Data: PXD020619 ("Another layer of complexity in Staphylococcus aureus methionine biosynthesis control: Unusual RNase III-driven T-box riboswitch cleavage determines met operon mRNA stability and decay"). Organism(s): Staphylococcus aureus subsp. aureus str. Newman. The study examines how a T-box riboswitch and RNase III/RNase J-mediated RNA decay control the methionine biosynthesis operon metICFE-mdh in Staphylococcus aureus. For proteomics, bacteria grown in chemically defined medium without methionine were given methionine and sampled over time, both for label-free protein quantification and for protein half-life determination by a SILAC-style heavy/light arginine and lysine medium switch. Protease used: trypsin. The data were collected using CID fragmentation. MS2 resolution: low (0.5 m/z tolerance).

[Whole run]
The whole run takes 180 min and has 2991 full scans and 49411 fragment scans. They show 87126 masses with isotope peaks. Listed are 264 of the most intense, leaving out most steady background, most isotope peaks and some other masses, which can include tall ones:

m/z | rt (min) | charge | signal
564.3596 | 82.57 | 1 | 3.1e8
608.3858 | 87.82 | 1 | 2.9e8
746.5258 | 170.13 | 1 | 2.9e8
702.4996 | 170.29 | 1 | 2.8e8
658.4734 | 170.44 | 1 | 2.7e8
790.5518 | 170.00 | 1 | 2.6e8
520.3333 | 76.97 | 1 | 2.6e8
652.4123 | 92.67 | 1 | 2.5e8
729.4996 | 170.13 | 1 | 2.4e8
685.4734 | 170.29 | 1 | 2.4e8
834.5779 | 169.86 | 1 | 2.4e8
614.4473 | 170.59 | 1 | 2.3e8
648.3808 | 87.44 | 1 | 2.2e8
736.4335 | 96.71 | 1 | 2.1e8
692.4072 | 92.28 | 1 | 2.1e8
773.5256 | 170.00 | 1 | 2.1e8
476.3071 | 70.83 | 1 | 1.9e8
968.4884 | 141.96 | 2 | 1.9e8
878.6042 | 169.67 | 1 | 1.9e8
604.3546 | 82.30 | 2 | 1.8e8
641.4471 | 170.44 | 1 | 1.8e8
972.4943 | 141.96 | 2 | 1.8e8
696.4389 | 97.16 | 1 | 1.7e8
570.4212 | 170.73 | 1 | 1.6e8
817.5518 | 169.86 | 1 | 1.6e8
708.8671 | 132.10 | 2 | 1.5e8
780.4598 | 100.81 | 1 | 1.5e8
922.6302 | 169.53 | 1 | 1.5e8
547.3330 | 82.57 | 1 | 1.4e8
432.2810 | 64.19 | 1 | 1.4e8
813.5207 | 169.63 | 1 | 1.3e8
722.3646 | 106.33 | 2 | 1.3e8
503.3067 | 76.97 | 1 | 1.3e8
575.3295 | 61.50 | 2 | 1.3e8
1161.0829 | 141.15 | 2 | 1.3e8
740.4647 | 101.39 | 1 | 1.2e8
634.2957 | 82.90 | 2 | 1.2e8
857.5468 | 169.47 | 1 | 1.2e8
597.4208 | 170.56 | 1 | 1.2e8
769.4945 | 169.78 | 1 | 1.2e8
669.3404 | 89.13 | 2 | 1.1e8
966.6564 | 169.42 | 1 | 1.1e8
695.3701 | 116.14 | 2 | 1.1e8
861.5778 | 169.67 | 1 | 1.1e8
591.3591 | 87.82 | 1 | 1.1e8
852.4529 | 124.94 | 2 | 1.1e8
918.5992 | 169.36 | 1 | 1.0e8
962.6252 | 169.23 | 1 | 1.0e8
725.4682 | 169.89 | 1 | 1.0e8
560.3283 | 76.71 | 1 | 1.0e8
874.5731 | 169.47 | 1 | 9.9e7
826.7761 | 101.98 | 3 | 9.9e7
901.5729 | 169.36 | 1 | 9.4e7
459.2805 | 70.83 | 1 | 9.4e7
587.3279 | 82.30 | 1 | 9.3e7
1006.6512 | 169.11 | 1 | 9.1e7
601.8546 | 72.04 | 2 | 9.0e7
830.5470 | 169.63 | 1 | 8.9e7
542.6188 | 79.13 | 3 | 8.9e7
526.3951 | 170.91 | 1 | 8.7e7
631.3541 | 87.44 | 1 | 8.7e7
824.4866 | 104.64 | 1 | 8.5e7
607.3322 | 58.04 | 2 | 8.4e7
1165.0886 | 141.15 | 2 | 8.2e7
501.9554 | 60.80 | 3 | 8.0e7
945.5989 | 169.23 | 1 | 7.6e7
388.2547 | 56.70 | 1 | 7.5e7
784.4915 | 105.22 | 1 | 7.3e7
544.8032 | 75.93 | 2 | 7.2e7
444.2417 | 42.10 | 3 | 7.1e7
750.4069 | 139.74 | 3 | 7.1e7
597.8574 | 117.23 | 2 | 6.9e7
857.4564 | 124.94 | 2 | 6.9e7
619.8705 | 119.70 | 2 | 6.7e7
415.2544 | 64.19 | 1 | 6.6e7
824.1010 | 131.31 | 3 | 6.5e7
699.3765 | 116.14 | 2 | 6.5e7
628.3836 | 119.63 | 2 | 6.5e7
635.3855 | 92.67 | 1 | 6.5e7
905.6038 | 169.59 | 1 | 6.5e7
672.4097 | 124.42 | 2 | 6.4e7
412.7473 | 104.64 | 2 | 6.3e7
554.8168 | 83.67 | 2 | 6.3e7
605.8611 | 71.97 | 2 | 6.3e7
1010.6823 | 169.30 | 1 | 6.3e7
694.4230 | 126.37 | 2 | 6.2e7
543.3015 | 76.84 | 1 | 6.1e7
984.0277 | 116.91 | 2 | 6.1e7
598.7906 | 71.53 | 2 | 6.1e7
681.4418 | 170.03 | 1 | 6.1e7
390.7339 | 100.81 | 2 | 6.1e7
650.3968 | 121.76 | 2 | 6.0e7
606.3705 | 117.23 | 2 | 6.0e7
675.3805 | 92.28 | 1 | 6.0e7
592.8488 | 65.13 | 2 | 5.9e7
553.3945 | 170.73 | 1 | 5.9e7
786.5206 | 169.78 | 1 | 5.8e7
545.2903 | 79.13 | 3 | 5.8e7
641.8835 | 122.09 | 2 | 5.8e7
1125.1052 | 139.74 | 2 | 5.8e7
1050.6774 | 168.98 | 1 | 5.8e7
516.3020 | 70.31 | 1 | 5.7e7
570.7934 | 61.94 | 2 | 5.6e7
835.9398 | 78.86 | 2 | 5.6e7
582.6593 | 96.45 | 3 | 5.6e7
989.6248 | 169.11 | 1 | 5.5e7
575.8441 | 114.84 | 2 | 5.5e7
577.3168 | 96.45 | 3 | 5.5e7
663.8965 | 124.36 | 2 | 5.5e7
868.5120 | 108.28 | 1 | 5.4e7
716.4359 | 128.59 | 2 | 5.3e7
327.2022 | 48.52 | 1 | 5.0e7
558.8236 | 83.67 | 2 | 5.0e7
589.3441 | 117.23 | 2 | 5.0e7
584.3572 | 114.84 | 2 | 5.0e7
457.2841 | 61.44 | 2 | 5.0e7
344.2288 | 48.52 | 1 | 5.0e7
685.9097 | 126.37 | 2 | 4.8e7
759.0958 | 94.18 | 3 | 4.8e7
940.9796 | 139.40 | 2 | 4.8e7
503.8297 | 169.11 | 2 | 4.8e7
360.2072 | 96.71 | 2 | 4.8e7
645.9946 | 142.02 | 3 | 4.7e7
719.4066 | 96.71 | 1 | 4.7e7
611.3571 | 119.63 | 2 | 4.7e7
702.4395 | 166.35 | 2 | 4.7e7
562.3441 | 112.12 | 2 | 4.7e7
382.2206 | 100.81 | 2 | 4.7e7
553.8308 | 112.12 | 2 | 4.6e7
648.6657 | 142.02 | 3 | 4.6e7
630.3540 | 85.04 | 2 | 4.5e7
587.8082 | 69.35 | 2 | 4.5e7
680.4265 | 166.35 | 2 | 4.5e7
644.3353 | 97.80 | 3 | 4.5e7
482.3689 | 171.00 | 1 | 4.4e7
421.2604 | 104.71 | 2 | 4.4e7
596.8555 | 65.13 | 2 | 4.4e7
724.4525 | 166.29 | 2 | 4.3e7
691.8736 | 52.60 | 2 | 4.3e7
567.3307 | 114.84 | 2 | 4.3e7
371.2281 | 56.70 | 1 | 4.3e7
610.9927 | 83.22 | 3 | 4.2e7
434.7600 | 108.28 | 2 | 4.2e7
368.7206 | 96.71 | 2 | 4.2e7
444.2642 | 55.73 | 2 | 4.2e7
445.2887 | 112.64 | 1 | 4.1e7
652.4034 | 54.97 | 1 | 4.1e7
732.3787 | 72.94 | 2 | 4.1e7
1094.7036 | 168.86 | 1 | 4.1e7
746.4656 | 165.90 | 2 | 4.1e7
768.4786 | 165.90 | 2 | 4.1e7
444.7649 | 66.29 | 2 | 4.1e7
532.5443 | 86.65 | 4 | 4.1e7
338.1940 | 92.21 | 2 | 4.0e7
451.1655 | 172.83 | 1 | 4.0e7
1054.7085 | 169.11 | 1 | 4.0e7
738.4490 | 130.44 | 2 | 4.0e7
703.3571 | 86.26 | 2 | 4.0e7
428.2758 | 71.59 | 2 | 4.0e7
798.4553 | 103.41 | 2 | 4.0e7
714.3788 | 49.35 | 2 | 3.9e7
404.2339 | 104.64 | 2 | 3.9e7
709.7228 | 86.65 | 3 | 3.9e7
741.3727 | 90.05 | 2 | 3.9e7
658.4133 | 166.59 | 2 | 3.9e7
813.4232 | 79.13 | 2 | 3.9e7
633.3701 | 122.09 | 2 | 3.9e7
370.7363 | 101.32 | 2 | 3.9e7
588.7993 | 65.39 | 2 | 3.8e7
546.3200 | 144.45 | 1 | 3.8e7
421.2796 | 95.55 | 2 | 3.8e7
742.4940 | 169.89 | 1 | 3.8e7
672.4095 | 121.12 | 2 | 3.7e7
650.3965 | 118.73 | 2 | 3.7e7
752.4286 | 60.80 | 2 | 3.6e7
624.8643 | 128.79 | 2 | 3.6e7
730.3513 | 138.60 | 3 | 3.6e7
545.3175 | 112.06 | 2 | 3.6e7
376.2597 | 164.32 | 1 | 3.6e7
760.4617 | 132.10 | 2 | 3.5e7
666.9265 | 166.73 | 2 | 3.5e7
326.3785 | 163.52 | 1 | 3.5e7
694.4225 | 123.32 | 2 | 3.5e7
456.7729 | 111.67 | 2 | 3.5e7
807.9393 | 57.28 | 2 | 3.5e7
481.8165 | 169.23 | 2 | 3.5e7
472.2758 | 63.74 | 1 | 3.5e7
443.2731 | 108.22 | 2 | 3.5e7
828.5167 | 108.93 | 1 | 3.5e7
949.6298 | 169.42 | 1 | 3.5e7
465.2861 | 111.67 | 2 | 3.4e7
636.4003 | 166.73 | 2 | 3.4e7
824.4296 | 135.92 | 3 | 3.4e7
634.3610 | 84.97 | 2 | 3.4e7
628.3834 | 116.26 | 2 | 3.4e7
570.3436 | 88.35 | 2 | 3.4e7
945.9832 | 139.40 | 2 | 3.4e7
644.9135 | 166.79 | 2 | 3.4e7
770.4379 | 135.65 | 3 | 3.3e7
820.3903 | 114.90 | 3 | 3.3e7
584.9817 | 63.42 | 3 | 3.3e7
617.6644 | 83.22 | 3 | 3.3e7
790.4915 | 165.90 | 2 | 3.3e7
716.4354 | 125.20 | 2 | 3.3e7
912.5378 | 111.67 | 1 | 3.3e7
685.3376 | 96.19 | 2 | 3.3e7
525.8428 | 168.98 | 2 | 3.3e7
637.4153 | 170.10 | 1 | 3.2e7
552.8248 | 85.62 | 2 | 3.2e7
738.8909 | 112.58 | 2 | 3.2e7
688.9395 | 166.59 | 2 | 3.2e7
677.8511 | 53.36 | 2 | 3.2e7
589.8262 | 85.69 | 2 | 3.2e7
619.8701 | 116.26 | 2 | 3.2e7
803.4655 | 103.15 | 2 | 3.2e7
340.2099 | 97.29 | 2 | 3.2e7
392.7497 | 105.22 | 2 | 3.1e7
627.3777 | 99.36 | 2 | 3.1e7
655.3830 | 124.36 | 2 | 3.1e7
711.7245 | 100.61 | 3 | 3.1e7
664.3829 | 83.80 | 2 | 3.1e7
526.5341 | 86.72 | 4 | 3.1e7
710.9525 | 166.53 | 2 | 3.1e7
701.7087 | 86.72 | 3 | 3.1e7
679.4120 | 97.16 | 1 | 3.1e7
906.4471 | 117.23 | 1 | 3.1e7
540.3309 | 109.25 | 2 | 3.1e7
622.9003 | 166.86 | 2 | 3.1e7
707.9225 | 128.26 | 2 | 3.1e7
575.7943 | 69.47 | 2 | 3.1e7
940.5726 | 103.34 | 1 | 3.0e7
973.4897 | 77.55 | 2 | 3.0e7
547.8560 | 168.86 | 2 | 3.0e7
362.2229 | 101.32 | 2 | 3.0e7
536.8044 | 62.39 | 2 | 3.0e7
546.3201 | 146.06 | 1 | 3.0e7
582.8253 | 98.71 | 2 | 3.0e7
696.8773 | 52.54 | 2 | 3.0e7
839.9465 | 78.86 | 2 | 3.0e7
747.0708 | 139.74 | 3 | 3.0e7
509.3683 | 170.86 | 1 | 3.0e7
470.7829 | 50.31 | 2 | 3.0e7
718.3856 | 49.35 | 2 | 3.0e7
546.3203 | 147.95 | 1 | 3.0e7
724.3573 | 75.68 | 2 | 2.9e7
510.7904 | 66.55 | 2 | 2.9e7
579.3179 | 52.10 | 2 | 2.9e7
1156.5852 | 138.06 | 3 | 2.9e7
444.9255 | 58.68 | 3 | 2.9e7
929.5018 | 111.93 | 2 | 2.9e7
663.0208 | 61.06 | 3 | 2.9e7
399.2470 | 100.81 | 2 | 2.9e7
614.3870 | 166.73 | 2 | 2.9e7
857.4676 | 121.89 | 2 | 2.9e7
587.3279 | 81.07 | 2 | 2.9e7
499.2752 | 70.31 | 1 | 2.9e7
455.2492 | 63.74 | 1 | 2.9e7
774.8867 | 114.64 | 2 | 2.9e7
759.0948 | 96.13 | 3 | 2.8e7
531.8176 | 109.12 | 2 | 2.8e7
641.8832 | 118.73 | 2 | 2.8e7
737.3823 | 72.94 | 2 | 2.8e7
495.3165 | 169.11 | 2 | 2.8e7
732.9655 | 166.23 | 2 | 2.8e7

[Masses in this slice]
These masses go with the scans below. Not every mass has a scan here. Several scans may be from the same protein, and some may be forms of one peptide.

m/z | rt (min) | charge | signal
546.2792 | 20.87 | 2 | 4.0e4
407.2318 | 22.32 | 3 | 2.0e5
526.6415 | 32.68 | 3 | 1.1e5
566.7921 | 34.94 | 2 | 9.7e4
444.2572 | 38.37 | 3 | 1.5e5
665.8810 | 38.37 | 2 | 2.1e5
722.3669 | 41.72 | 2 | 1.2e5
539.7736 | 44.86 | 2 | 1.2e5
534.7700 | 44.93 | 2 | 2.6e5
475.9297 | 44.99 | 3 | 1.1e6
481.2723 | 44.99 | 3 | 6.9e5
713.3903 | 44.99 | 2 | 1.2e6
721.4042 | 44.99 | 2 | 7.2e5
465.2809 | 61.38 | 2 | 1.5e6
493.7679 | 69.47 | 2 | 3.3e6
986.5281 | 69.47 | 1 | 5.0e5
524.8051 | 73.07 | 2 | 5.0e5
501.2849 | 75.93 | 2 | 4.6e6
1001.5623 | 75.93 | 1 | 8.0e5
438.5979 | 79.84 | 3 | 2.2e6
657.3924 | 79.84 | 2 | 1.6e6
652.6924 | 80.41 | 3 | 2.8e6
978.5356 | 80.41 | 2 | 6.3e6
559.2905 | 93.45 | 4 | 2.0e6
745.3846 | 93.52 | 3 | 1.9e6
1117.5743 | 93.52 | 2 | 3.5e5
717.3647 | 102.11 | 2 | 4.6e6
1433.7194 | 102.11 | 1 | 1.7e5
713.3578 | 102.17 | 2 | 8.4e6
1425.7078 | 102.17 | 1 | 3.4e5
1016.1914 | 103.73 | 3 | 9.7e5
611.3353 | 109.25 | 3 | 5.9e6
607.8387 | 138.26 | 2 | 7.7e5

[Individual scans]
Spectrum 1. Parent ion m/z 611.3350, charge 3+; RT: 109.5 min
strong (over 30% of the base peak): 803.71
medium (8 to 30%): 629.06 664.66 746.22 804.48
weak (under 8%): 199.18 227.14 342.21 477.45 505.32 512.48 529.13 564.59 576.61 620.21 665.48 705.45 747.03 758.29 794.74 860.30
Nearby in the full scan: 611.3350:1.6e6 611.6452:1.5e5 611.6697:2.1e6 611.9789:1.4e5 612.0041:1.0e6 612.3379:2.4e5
Identified fragments: y14++ = 803.71 | y13++ = 746.22 | y15++ = 860.30 | a2 = 199.18 | b2 = 227.14 | b3 = 342.21
ID: ILDIEDDVTR(+10.01)QNAIAK(+8.01) [moderate, 80%]; alternatively anything else [very low, 20%]

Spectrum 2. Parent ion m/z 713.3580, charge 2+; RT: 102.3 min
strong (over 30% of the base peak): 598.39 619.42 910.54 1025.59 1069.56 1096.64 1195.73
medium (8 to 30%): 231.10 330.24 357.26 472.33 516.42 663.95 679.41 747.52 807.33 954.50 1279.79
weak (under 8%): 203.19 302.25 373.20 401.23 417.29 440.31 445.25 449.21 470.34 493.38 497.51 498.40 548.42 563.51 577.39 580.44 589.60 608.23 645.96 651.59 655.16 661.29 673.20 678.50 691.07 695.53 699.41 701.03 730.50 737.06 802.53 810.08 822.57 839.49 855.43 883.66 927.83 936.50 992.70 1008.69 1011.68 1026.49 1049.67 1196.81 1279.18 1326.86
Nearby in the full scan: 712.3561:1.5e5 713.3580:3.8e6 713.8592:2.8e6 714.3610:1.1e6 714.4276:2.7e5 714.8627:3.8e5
Identified fragments: y9 = 1096.64 | y10 = 1195.73 | y8 = 1025.59 | y10++ = 598.39 | y7 = 910.54 | y5 = 619.42 | b9 = 1069.56 | y6 = 747.52 | b8 = 954.50 | y4 = 472.33 | y3 = 357.26 | b2 = 231.10 | y11++ = 663.95 | b7 = 807.33 | b3 = 330.24 | b5 = 516.42 | b11 = 1279.79 | b6 = 679.41 | b4 = 401.23 | b5-H2O = 498.40 | b8-H2O = 936.50 | a4 = 373.20 | a2 = 203.19 | b6-H2O = 661.29 | y10 isotope = 1196.81 | y6-NH3 = 730.50 | y8 isotope = 1026.49 | a3 = 302.25
ID: VMVADYQFDPLK [very high, 99%]

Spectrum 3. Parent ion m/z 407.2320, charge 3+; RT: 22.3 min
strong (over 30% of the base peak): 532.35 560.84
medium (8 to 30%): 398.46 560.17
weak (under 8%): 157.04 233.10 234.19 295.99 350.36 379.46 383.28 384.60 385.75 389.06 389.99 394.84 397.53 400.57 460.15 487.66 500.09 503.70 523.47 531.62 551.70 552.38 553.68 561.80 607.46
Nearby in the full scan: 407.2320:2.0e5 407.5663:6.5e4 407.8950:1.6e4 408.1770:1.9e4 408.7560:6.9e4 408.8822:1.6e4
Identified fragments: y11++ = 560.84 | y10++ = 532.35 | b2 = 157.04
ID: VGGSAQINAMK(+8.01)K(+8.01) [very high, 99%]

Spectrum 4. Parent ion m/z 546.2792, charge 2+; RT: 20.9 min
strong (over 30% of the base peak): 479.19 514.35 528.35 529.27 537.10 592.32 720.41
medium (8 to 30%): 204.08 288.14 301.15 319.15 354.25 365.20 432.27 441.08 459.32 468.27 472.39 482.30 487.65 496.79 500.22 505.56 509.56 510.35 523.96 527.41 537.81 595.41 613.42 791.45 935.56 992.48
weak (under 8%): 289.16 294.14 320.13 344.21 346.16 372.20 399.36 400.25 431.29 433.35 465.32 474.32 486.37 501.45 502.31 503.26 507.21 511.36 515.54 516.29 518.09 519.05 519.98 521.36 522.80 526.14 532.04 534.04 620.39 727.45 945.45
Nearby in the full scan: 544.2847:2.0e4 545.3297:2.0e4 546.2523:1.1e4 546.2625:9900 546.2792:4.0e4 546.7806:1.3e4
Identified fragments: parent-H2O++ = 537.10 | y4 = 479.19 | y5 = 592.32 | y6 = 720.41 | y10++ = 496.79 | y7 = 791.45 | y9++ = 468.27 | b7 = 613.42 | b6 = 500.22 | b6-H2O = 482.30 | y10 = 992.48 | y9 = 935.56 | y3 = 365.20 | b4 = 301.15 | b7-H2O = 595.41 | b5-H2O = 354.25 | y2 = 294.14 | b5 = 372.20 | b8 = 727.45 | a5 = 344.21 | b10 = 945.45
ID: VGGSAQINAM(+15.99)K [very high, 99%]

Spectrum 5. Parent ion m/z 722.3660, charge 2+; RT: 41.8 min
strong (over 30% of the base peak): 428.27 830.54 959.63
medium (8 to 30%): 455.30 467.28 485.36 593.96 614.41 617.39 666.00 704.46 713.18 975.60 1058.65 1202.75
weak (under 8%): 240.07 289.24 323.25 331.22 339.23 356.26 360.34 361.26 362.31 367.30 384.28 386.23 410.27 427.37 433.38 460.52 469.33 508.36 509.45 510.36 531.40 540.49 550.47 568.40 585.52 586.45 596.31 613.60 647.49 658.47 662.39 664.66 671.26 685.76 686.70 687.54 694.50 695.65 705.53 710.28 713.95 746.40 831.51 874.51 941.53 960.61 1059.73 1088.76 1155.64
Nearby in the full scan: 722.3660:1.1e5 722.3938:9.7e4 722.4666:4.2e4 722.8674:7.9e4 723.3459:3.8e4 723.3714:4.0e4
Identified fragments: y7 = 830.54 | y8 = 959.63 | y9 = 1058.65 | b6 = 614.41 | parent-H2O++ = 713.18 | b5 = 485.36 | y10++ = 593.96 | b5-H2O = 467.28 | y11++ = 658.47 | y7 isotope = 831.51 | y5 = 662.39 | y8-H2O = 941.53 | y8 isotope = 960.61 | b11 = 1155.64 | b4 = 386.23 | y4 = 531.40 | b6-H2O = 596.31 | y9 isotope = 1059.73 | y6++ = 367.30 | y2 = 289.24 | b7-NH3 = 694.50 | a6 = 586.45
ID: AGEKVEPAMIENR [very high, 99%]

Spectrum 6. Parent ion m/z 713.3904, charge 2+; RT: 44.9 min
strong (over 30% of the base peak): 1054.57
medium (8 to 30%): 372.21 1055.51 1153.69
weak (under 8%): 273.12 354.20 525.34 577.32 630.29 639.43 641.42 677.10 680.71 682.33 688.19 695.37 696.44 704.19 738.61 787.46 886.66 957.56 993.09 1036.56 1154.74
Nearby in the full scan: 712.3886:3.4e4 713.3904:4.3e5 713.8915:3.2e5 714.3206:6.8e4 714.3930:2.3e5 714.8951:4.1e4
Identified fragments: y10 = 1054.57 | b4 = 372.21 | y10 isotope = 1055.51 | y11 = 1153.69 | b4-H2O = 354.20 | b3 = 273.12 | y7 = 787.46 | y12++ = 641.42 | b8 = 738.61 | b7 = 639.43 | y6 = 688.19 | y8 = 886.66 | y9 = 957.56 | y10-H2O = 1036.56 | y5 = 525.34 | y11 isotope = 1154.74
ID: SGKVPAVVYGYGTK [very high, 99%]

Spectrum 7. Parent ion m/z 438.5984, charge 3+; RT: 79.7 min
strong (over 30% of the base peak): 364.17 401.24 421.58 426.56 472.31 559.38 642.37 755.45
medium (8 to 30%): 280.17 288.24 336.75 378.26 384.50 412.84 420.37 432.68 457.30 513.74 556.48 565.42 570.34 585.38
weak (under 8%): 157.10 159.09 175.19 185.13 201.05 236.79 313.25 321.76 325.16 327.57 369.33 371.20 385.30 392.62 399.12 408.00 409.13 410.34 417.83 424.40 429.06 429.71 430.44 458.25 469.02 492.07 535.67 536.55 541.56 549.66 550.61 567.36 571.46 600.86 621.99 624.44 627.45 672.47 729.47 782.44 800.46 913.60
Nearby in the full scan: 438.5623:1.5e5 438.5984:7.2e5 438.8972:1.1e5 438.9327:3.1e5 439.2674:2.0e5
Identified fragments: y5 = 559.38 | b6 = 642.37 | y3 or y7++ = 401.24 | y4 = 472.31 | b7 = 755.45 | b8++ = 421.58 | y10++ = 565.42 | y5++ = 280.17 | b7++ = 378.26 | y10-H2O++ = 556.48 | y2 = 288.24 | b10++ = 513.74 | b11++ = 570.34 | parent-H2O+++ = 432.68 | y6++ = 336.75 | b8-H2O++ = 412.84 | b9 = 913.60 | b3 = 313.25 | b6++ = 321.76 | y11++ = 621.99 | b2 = 185.13 | y1 = 175.19 | y6 = 672.47
ID: AIKAEEISALLR [very high, 99%]

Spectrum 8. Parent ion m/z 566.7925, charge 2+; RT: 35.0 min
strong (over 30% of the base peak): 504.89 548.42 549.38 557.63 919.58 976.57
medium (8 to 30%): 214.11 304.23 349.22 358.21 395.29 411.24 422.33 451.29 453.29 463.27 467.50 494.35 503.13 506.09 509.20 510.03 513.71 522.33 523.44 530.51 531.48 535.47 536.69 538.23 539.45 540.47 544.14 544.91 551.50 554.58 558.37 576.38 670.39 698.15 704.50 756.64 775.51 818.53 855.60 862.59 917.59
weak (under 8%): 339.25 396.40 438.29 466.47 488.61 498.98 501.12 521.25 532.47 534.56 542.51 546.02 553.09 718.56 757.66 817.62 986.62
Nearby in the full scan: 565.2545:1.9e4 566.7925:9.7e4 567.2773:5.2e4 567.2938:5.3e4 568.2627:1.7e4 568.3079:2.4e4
Identified fragments: parent-H2O++ = 557.63 | y9 = 919.58 | y10 = 976.57 | y6 = 704.50 | y7 = 775.51 | y4 = 463.27 | y8 = 862.59 | b2 = 214.11 | b7 = 670.39 | y5 = 576.38 | b9 = 855.60 | b5-H2O = 411.24 | b4 = 358.21 | y3 = 349.22 | b10 = 986.62
ID: (+57.02)-VGGSAQINAMK [high, 85%]; alternatively anything else [very low, 15%]

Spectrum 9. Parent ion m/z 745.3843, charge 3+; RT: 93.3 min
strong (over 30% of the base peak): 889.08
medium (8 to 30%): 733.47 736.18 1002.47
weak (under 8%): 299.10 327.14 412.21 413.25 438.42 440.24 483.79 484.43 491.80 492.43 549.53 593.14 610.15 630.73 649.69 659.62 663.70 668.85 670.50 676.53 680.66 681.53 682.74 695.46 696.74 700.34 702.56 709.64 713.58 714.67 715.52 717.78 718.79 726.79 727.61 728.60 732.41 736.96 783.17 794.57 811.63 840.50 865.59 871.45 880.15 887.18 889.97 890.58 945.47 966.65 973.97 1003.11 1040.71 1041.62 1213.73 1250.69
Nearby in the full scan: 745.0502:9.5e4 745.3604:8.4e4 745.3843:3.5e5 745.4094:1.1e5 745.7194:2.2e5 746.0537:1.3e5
Identified fragments: y15++ = 889.08 | y18++ = 1002.47 | y15-H2O++ = 880.15 | y4-H2O = 549.53 | y18+++ = 668.85 | b4-H2O = 327.14 | b5-H2O = 440.24 | y13++ = 783.17 | y19+++ = 702.56 | y16++ = 945.47 | y15+++ = 593.14 | y8++ = 483.79 | b7 = 670.50
ID: ETGGLPDAEK(+8.01)FDTAINEFK(+8.01)K(+8.01) [very high, 99%]

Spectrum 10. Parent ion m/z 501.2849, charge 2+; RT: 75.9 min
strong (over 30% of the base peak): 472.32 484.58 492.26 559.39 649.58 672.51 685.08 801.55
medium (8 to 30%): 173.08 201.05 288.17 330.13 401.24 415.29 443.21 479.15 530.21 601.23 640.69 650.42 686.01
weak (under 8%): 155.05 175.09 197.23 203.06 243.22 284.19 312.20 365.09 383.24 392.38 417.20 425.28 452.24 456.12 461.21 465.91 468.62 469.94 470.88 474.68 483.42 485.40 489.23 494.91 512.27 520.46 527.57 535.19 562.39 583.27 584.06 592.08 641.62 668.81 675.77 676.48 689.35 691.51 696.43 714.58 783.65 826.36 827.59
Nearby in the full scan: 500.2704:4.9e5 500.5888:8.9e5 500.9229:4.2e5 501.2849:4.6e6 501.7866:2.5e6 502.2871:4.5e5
Against scan 7, this peptide measures about 312.22 Da lighter. Shared peaks include scan 7's y1, y2, y4, y5 and y6. Moved by the same mass, divided by the ion's charge: that scan's b6 to 330.13 (b3 here), b7 to 443.21 (b4 here), b9 to 601.23 (b6 here), y11++ to 465.91 (y8++ here).
Identified fragments: y7 = 801.55 | y5 = 559.39 | y6 = 672.51 | parent-H2O++ = 492.26 | y4 = 472.32 | b4 = 443.21 | b3 = 330.13 | y3 = 401.24 | b2 = 201.05 | y2 = 288.17 | b5 = 530.21 | b6 = 601.23 | a2 = 173.08 | y8++ = 465.91 | y1 = 175.09 | b8 = 827.59 | b6-H2O = 583.27 | y3-H2O = 383.24 | b4-H2O = 425.28 | b7-H2O = 696.43
ID: AEEISALLR [very high, 99%]

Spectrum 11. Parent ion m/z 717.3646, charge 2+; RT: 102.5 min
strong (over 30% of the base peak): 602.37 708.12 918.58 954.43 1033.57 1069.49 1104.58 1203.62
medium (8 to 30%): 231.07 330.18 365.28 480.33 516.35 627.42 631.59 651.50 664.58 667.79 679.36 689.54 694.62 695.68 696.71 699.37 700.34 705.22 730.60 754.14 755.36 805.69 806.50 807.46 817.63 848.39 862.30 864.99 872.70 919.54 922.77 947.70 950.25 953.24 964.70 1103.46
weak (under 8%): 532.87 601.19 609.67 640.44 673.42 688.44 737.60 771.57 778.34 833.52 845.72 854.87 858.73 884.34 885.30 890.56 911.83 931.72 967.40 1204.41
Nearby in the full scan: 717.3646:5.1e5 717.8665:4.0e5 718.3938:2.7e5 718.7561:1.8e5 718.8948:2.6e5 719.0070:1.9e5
Compared with scan 2, this peptide measures about 8.01 Da heavier. Recurring here: scan 2's b2, b3, b5, b6, b7, b8 and b9. Moved by the same mass: scan 2's y3 to 365.28, y4 to 480.33, y5 to 627.42, y6 to 755.36, y7 to 918.58.
Identified fragments: y10 = 1203.62 | y9 = 1104.58 | y7 = 918.58 | y8 = 1033.57 | y10++ = 602.37 | parent-H2O++ = 708.12 | b8 = 954.43 | b9 = 1069.49 | y5 = 627.42 | y3 = 365.28 | y6 = 755.36 | b7 = 807.46 | y11++ = 667.79 | y4 = 480.33 | b6 = 679.36 | b2 = 231.07 | b5 = 516.35 | y7 isotope = 919.54 | b3 = 330.18
ID: VMVADYQFDPLK(+8.01) [very high, 99%]

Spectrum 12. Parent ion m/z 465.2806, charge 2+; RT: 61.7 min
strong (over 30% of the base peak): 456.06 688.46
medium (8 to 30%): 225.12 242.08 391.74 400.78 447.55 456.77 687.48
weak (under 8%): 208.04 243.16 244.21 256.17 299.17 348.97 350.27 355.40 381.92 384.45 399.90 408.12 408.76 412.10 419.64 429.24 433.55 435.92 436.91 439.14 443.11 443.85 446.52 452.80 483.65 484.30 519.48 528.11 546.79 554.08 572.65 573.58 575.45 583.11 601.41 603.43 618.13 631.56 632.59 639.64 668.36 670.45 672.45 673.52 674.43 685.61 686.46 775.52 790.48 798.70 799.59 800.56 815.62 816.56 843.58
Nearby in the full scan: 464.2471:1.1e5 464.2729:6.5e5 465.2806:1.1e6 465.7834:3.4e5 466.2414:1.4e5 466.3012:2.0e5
Identified fragments: b7 = 688.46 | parent-H2O++ = 456.06 | y2 = 242.08 | y2-NH3 = 225.12 | b6 = 631.56 | b7-H2O = 670.45
ID: ALLLYGGSK(+8.01) [very low, 35%]; alternatively anything else [moderate, 65%]

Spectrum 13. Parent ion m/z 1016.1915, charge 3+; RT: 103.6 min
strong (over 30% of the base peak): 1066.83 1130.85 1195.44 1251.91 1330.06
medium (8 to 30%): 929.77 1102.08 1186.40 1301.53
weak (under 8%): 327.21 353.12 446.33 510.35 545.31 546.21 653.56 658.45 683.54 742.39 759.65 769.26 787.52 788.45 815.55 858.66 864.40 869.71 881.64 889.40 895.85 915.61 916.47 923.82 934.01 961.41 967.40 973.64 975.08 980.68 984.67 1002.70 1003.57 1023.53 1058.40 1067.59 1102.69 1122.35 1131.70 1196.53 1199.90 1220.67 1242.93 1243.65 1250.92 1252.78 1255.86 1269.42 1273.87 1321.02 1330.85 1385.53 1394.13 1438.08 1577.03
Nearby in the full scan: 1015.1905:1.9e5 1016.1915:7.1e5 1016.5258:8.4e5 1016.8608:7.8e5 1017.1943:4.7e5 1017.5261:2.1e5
Identified fragments: y23++ or y10 = 1251.91 | y21++ = 1130.85 | y22++ = 1195.44 | y19++ = 1066.83 | y25++ = 1330.06 | y26+++ = 929.77 | y24++ = 1301.53 | y22-H2O++ = 1186.40 | y20++ = 1102.08 | b7 = 787.52 | b10 = 1002.70 | b9 = 915.61 | y27+++ = 967.40 | b5 = 545.31 | y26++ = 1394.13 | b6 = 658.45 | y4 = 510.35 | b24++ = 1269.42 | y13 = 1577.03 | b4 = 446.33 | b10-H2O = 984.67 | y7 = 881.64 | b9 isotope = 916.47 | y15++ = 895.85 | b7 isotope = 788.45 | b10 isotope = 1003.57 | b5 isotope = 546.21
ID: FIQGVIEGASPASNVTSHQLEELELNQK(+8.01) [very high, 99%]

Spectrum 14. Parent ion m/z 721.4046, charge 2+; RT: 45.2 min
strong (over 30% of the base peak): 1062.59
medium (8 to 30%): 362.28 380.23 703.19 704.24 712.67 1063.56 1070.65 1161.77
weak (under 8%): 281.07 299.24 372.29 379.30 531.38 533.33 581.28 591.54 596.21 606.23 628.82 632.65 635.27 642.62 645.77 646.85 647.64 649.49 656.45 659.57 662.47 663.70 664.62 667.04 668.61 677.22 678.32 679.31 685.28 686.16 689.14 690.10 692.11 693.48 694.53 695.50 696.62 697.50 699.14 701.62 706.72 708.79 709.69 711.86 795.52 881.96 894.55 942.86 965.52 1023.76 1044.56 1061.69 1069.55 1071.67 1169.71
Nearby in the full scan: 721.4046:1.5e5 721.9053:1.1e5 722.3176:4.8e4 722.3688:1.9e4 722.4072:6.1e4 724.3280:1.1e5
Identified fragments: y10 = 1062.59 | b4 = 380.23 | parent-H2O++ = 712.67 | y10 isotope = 1063.56 | y11 = 1161.77 | b4-H2O = 362.28 | y7 = 795.52 | b3 = 281.07 | y9 = 965.52 | b6-NH3 = 531.38 | b12-NH3 = 1169.71 | y8 = 894.55 | y5 = 533.33 | y10-H2O = 1044.56
ID: SGK(+8.01)VPAVVYGYGTK(+8.01) [very high, 99%]

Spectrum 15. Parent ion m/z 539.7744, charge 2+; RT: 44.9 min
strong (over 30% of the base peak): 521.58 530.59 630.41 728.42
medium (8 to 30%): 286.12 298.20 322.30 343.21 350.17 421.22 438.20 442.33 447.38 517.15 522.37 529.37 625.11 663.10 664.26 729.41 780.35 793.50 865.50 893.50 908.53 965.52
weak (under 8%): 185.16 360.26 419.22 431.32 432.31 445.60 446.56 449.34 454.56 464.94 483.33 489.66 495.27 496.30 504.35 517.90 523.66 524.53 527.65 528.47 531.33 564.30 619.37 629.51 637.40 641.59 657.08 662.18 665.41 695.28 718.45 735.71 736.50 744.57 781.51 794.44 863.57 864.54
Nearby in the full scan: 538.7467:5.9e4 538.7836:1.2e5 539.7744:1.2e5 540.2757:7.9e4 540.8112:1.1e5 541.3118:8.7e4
Identified fragments: parent-H2O++ = 530.59 | y6 = 630.41 | y5 = 529.37 | y8 = 908.53 | y7 = 793.50 | y9 = 965.52 | y3 = 343.21 | a4 = 421.22 | y4 = 442.33 | b3 or y2 = 286.12 | y7 isotope = 794.44 | b4-H2O = 431.32 | b4 = 449.34 | b7-H2O = 718.45 | b6 = 637.40 | b7 = 736.50 | b6-H2O = 619.37 | y1 = 185.16 | y9++ = 483.33
ID: IGDYTSVGTR(+10.01) [very high, 99%]

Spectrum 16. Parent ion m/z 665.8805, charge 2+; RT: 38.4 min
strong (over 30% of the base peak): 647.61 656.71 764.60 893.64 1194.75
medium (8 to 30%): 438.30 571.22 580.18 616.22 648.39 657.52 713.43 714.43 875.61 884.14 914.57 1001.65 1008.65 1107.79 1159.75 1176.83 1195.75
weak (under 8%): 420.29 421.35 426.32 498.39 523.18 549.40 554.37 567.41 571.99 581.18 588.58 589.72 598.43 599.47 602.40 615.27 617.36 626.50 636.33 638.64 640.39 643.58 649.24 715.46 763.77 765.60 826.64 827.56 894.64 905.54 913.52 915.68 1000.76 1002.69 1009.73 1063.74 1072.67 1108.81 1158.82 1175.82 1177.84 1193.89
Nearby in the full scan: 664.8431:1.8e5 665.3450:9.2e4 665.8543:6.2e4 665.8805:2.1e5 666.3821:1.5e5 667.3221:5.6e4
Identified fragments: parent-H2O++ = 656.71 | y7 = 764.60 | y8 = 893.64 | y11 = 1194.75 | y9 = 1008.65 | y10 = 1107.79 | b4 = 438.30 | b11 = 1176.83 | y8-H2O = 875.61 | y11 isotope = 1195.75 | b11-NH3 = 1159.75 | y4 = 426.32 | b5 = 567.41 | y8 isotope = 894.64 | b4-H2O = 420.29 | b10 = 1063.74 | b11-H2O = 1158.82 | y7 isotope = 765.60 | b11 isotope = 1177.84 | y10 isotope = 1108.81 | b5-H2O = 549.40 | b8 = 905.54 | y9 isotope = 1009.73
ID: K(+8.01)SVDEPLQTGIK(+8.01) [very high, 99%]

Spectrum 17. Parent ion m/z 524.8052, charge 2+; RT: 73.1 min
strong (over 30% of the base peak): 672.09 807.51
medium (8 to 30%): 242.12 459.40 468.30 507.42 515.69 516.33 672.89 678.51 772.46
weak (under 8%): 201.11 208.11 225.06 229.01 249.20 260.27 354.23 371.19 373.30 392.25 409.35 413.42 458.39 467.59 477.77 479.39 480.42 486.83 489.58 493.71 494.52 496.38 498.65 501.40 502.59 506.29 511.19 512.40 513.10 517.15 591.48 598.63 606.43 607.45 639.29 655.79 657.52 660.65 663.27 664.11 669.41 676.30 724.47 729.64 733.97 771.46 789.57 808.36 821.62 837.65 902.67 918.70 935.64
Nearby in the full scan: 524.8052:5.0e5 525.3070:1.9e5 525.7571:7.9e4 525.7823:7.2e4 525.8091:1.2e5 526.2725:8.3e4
Identified fragments: y7 = 807.51 | y6 = 678.51 | b2 = 242.12 | parent-H2O++ = 515.69 | y8++ = 468.30 | b7-NH3 = 772.46 | y8-H2O++ = 459.40 | y5 = 591.48 | b3 = 371.19 | b5-NH3 = 512.40 | y8 = 935.64 | b8 = 902.67 | y2 = 260.27 | y3 = 373.30 | a5 = 501.40 | y7 isotope = 808.36
ID: LQESAFLLK [very high, 99%]

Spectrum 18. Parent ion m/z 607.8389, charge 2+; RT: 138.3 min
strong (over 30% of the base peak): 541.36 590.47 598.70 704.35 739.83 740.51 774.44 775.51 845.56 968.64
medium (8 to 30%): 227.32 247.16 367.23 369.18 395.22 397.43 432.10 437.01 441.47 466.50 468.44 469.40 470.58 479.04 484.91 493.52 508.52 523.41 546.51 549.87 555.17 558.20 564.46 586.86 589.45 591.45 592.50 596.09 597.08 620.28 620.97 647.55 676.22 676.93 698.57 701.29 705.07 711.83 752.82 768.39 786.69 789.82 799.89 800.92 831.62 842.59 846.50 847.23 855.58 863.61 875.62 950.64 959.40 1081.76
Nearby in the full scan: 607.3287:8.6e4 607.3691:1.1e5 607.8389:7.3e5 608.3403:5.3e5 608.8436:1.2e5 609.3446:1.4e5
Identified fragments: y7 = 774.44 | b9 = 968.64 | parent-H2O++ = 598.70 | y8 = 875.62 | b8 = 855.58 | b10 = 1081.76 | y5 = 546.51 | b4 = 441.47 | y2 = 247.16 | b9-H2O = 950.64 | b2 = 227.32
ID: IIITPMEGLLD [very high, 99%]

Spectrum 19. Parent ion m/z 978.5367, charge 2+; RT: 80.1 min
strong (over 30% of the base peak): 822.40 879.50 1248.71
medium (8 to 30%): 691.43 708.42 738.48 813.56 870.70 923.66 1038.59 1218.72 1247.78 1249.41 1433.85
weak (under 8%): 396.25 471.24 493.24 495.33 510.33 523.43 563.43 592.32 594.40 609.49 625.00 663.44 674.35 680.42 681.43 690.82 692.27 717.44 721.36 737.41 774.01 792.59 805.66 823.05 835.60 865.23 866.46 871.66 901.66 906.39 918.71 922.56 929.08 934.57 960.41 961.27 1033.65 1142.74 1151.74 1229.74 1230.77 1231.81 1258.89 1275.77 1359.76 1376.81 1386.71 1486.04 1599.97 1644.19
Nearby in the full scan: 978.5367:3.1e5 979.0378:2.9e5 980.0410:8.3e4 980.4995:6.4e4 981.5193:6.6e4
Identified fragments: y12 = 1248.71 | y16++ = 822.40 | y17++ = 879.50 | b7 = 708.42 | y9 = 923.66 | y14 = 1433.85 | y10 = 1038.59 | y16-H2O++ = 813.56 | b7-NH3 = 691.43 | y7 = 738.48 | y17-H2O++ = 870.70 | a13 = 1247.78 | b12 = 1218.72 | y13 = 1376.81 | b9 = 918.71 | b10 = 1033.65 | y12-H2O = 1230.77 | y13-NH3 = 1359.76 | y4 = 471.24 | y6 = 681.43 | y11 = 1151.74 | a5 = 495.33 | b13 = 1275.77 | y6-H2O = 663.44 | y12-H2O isotope = 1231.81 | y18++ = 929.08 | b16 = 1599.97 | b7-NH3 isotope = 692.27 | y8 = 866.46 | b5 = 523.43 | y14++ = 717.44 | b8 = 805.66 | y15++ = 774.01 | b9-NH3 = 901.66 | b6-NH3 = 563.43
ID: VVNPLGQPIDGQGPINTTK(+8.01) [very high, 99%]

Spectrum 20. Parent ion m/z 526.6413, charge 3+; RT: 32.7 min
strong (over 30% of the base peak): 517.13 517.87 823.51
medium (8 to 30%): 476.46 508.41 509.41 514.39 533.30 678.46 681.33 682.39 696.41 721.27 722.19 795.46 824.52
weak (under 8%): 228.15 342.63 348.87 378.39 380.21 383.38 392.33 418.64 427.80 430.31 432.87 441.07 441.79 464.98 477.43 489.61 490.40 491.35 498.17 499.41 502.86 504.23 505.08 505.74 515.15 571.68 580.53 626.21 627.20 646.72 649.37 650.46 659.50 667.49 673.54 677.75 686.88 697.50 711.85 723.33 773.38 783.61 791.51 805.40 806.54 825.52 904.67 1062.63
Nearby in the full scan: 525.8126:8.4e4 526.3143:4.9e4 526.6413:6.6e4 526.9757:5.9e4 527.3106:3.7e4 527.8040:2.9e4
Compared with scan 14, the neutral mass is about 136.11 Da heavier. Recurring here: that scan's y5, y7 and y10.
Identified fragments: y14++ = 721.27 | y6 = 696.41 | y7 = 795.46 | y4 = 476.46 | y5 = 533.30 | b10-H2O++ = 514.39 | b8++ = 392.33 | y6 isotope = 697.50 | y10 = 1062.63 | b8 = 783.61 | y4 isotope = 477.43
ID: K(+8.01)SGK(+8.01)VPAVVYGYGTK(+8.01) [very high, 99%]

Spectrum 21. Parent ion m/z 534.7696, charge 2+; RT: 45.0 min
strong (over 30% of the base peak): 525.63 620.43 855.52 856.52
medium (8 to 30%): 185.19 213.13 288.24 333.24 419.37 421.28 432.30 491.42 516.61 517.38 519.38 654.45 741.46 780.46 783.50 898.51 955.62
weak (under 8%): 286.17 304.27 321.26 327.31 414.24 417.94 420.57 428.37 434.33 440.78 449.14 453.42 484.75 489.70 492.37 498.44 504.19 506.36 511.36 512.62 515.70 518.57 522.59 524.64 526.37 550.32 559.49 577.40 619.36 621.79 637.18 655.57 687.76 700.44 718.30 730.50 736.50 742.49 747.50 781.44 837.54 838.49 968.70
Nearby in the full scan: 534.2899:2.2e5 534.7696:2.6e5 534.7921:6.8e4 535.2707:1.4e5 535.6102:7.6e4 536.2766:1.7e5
Compared with scan 15, the neutral mass is about 10.01 Da lighter. The peaks in common include that scan's b7. Moved by the same mass: that scan's y3 to 333.24, y4 to 432.30, y5 to 519.38, y6 to 620.43, y7 to 783.50.
Identified fragments: parent-H2O++ = 525.63 | y6 = 620.43 | y5 = 519.38 | y8 = 898.51 | y9 = 955.62 | y7 = 783.50 | y3 = 333.24 | a4 = 421.28 | y4 = 432.30 | b3 = 286.17 | b7 = 736.50 | y4-H2O = 414.24 | b6-H2O = 619.36 | b5 = 550.32
ID: IGDYTSVGTR [very high, 99%]

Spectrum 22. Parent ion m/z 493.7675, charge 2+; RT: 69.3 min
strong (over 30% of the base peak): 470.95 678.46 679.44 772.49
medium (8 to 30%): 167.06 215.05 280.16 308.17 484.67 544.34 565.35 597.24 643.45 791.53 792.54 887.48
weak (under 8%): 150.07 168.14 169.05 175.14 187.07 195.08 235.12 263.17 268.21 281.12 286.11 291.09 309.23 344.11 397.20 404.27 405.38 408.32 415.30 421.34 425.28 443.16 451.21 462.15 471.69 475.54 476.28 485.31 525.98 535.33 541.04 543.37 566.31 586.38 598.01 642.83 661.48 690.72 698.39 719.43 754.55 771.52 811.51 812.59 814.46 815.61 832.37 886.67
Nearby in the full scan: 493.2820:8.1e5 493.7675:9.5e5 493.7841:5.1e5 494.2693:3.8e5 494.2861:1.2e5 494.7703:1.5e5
Identified fragments: y6 = 772.49 | parent-H2O++ = 484.67 | y7 = 887.48 | y4 = 544.34 | y5 = 643.45 | b2 = 215.05 | b3 = 344.11 | y3 = 415.30 | b7 = 832.37 | y3-H2O = 397.20 | b4 = 443.16 | a2 = 187.07 | b4-H2O = 425.28 | y2 = 268.21
ID: VDEVEFIK(+8.01) [very high, 99%]

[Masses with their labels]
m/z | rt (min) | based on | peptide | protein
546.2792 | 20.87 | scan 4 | VGGSAQINAM(+15.99)K | atpA
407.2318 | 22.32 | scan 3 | VGGSAQINAMK(+8.01)K(+8.01) | atpA
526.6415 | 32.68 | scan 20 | K(+8.01)SGK(+8.01)VPAVVYGYGTK(+8.01) | rplY
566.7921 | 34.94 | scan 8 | (+57.02)-VGGSAQINAMK | atpA
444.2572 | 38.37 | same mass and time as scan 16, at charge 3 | K(+8.01)SVDEPLQTGIK(+8.01) | atpA
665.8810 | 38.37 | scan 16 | K(+8.01)SVDEPLQTGIK(+8.01) | atpA
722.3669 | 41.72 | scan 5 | AGEKVEPAMIENR | efp
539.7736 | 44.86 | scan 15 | IGDYTSVGTR(+10.01) | Ferrichrome ABC transporter lipoprotein (A0A0H3K9U6)
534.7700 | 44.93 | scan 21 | IGDYTSVGTR | Ferrichrome ABC transporter lipoprotein (A0A0H3K9U6)
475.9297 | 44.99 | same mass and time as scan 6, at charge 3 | SGKVPAVVYGYGTK | rplY
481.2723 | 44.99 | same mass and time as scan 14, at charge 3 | SGK(+8.01)VPAVVYGYGTK(+8.01) | rplY
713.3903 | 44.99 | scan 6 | SGKVPAVVYGYGTK | rplY
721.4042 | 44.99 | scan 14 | SGK(+8.01)VPAVVYGYGTK(+8.01) | rplY
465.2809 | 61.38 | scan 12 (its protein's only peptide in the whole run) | ALLLYGGSK(+8.01) (only a guess) | Bacteriophage/plasmid primase P4 C-terminal domain-containing protein (Q936H9), if the peptide is right (rests on one peptide)
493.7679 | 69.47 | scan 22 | VDEVEFIK(+8.01) | rplY
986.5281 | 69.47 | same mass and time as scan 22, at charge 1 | VDEVEFIK(+8.01) | rplY
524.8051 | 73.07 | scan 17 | LQESAFLLK | parE
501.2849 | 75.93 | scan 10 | AEEISALLR | atpA
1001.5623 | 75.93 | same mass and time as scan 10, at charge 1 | AEEISALLR | atpA
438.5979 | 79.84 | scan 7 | AIKAEEISALLR | atpA
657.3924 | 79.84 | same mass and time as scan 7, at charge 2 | AIKAEEISALLR | atpA
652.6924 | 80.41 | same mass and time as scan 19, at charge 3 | VVNPLGQPIDGQGPINTTK(+8.01) | atpA
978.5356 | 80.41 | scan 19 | VVNPLGQPIDGQGPINTTK(+8.01) | atpA
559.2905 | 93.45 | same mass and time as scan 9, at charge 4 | ETGGLPDAEK(+8.01)FDTAINEFK(+8.01)K(+8.01) | atpA
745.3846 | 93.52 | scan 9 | ETGGLPDAEK(+8.01)FDTAINEFK(+8.01)K(+8.01) | atpA
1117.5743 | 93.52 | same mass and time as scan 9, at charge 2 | ETGGLPDAEK(+8.01)FDTAINEFK(+8.01)K(+8.01) | atpA
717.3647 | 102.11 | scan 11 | VMVADYQFDPLK(+8.01) | rplY
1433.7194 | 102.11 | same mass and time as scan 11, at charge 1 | VMVADYQFDPLK(+8.01) | rplY
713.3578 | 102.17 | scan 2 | VMVADYQFDPLK | rplY
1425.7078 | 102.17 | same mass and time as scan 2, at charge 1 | VMVADYQFDPLK | rplY
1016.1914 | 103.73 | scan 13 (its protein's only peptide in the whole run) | FIQGVIEGASPASNVTSHQLEELELNQK(+8.01) | acyP (rests on one peptide)
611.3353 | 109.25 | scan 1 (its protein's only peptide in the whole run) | ILDIEDDVTR(+10.01)QNAIAK(+8.01) (uncertain) | Uncharacterized protein (A0A6G4Q5G1), if the peptide is right (rests on one peptide)
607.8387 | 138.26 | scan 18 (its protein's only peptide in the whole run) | IIITPMEGLLD | rimM (rests on one peptide)

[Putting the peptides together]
- Scans 2, 6, 11, 14, 20 and 22: 4 peptides of Large ribosomal subunit protein bL25 (rplY, Q99WA2). These scans cover residues 23-37, 43-50 and 72-83 of its 217 residues.
- Scans 3, 4, 7, 8, 9, 10, 16 and 19: 7 peptides of ATP synthase subunit alpha (atpA, A6QIU9). These scans cover residues 2-13, 107-125, 140-151, 366-377 and 477-496 of its 502 residues.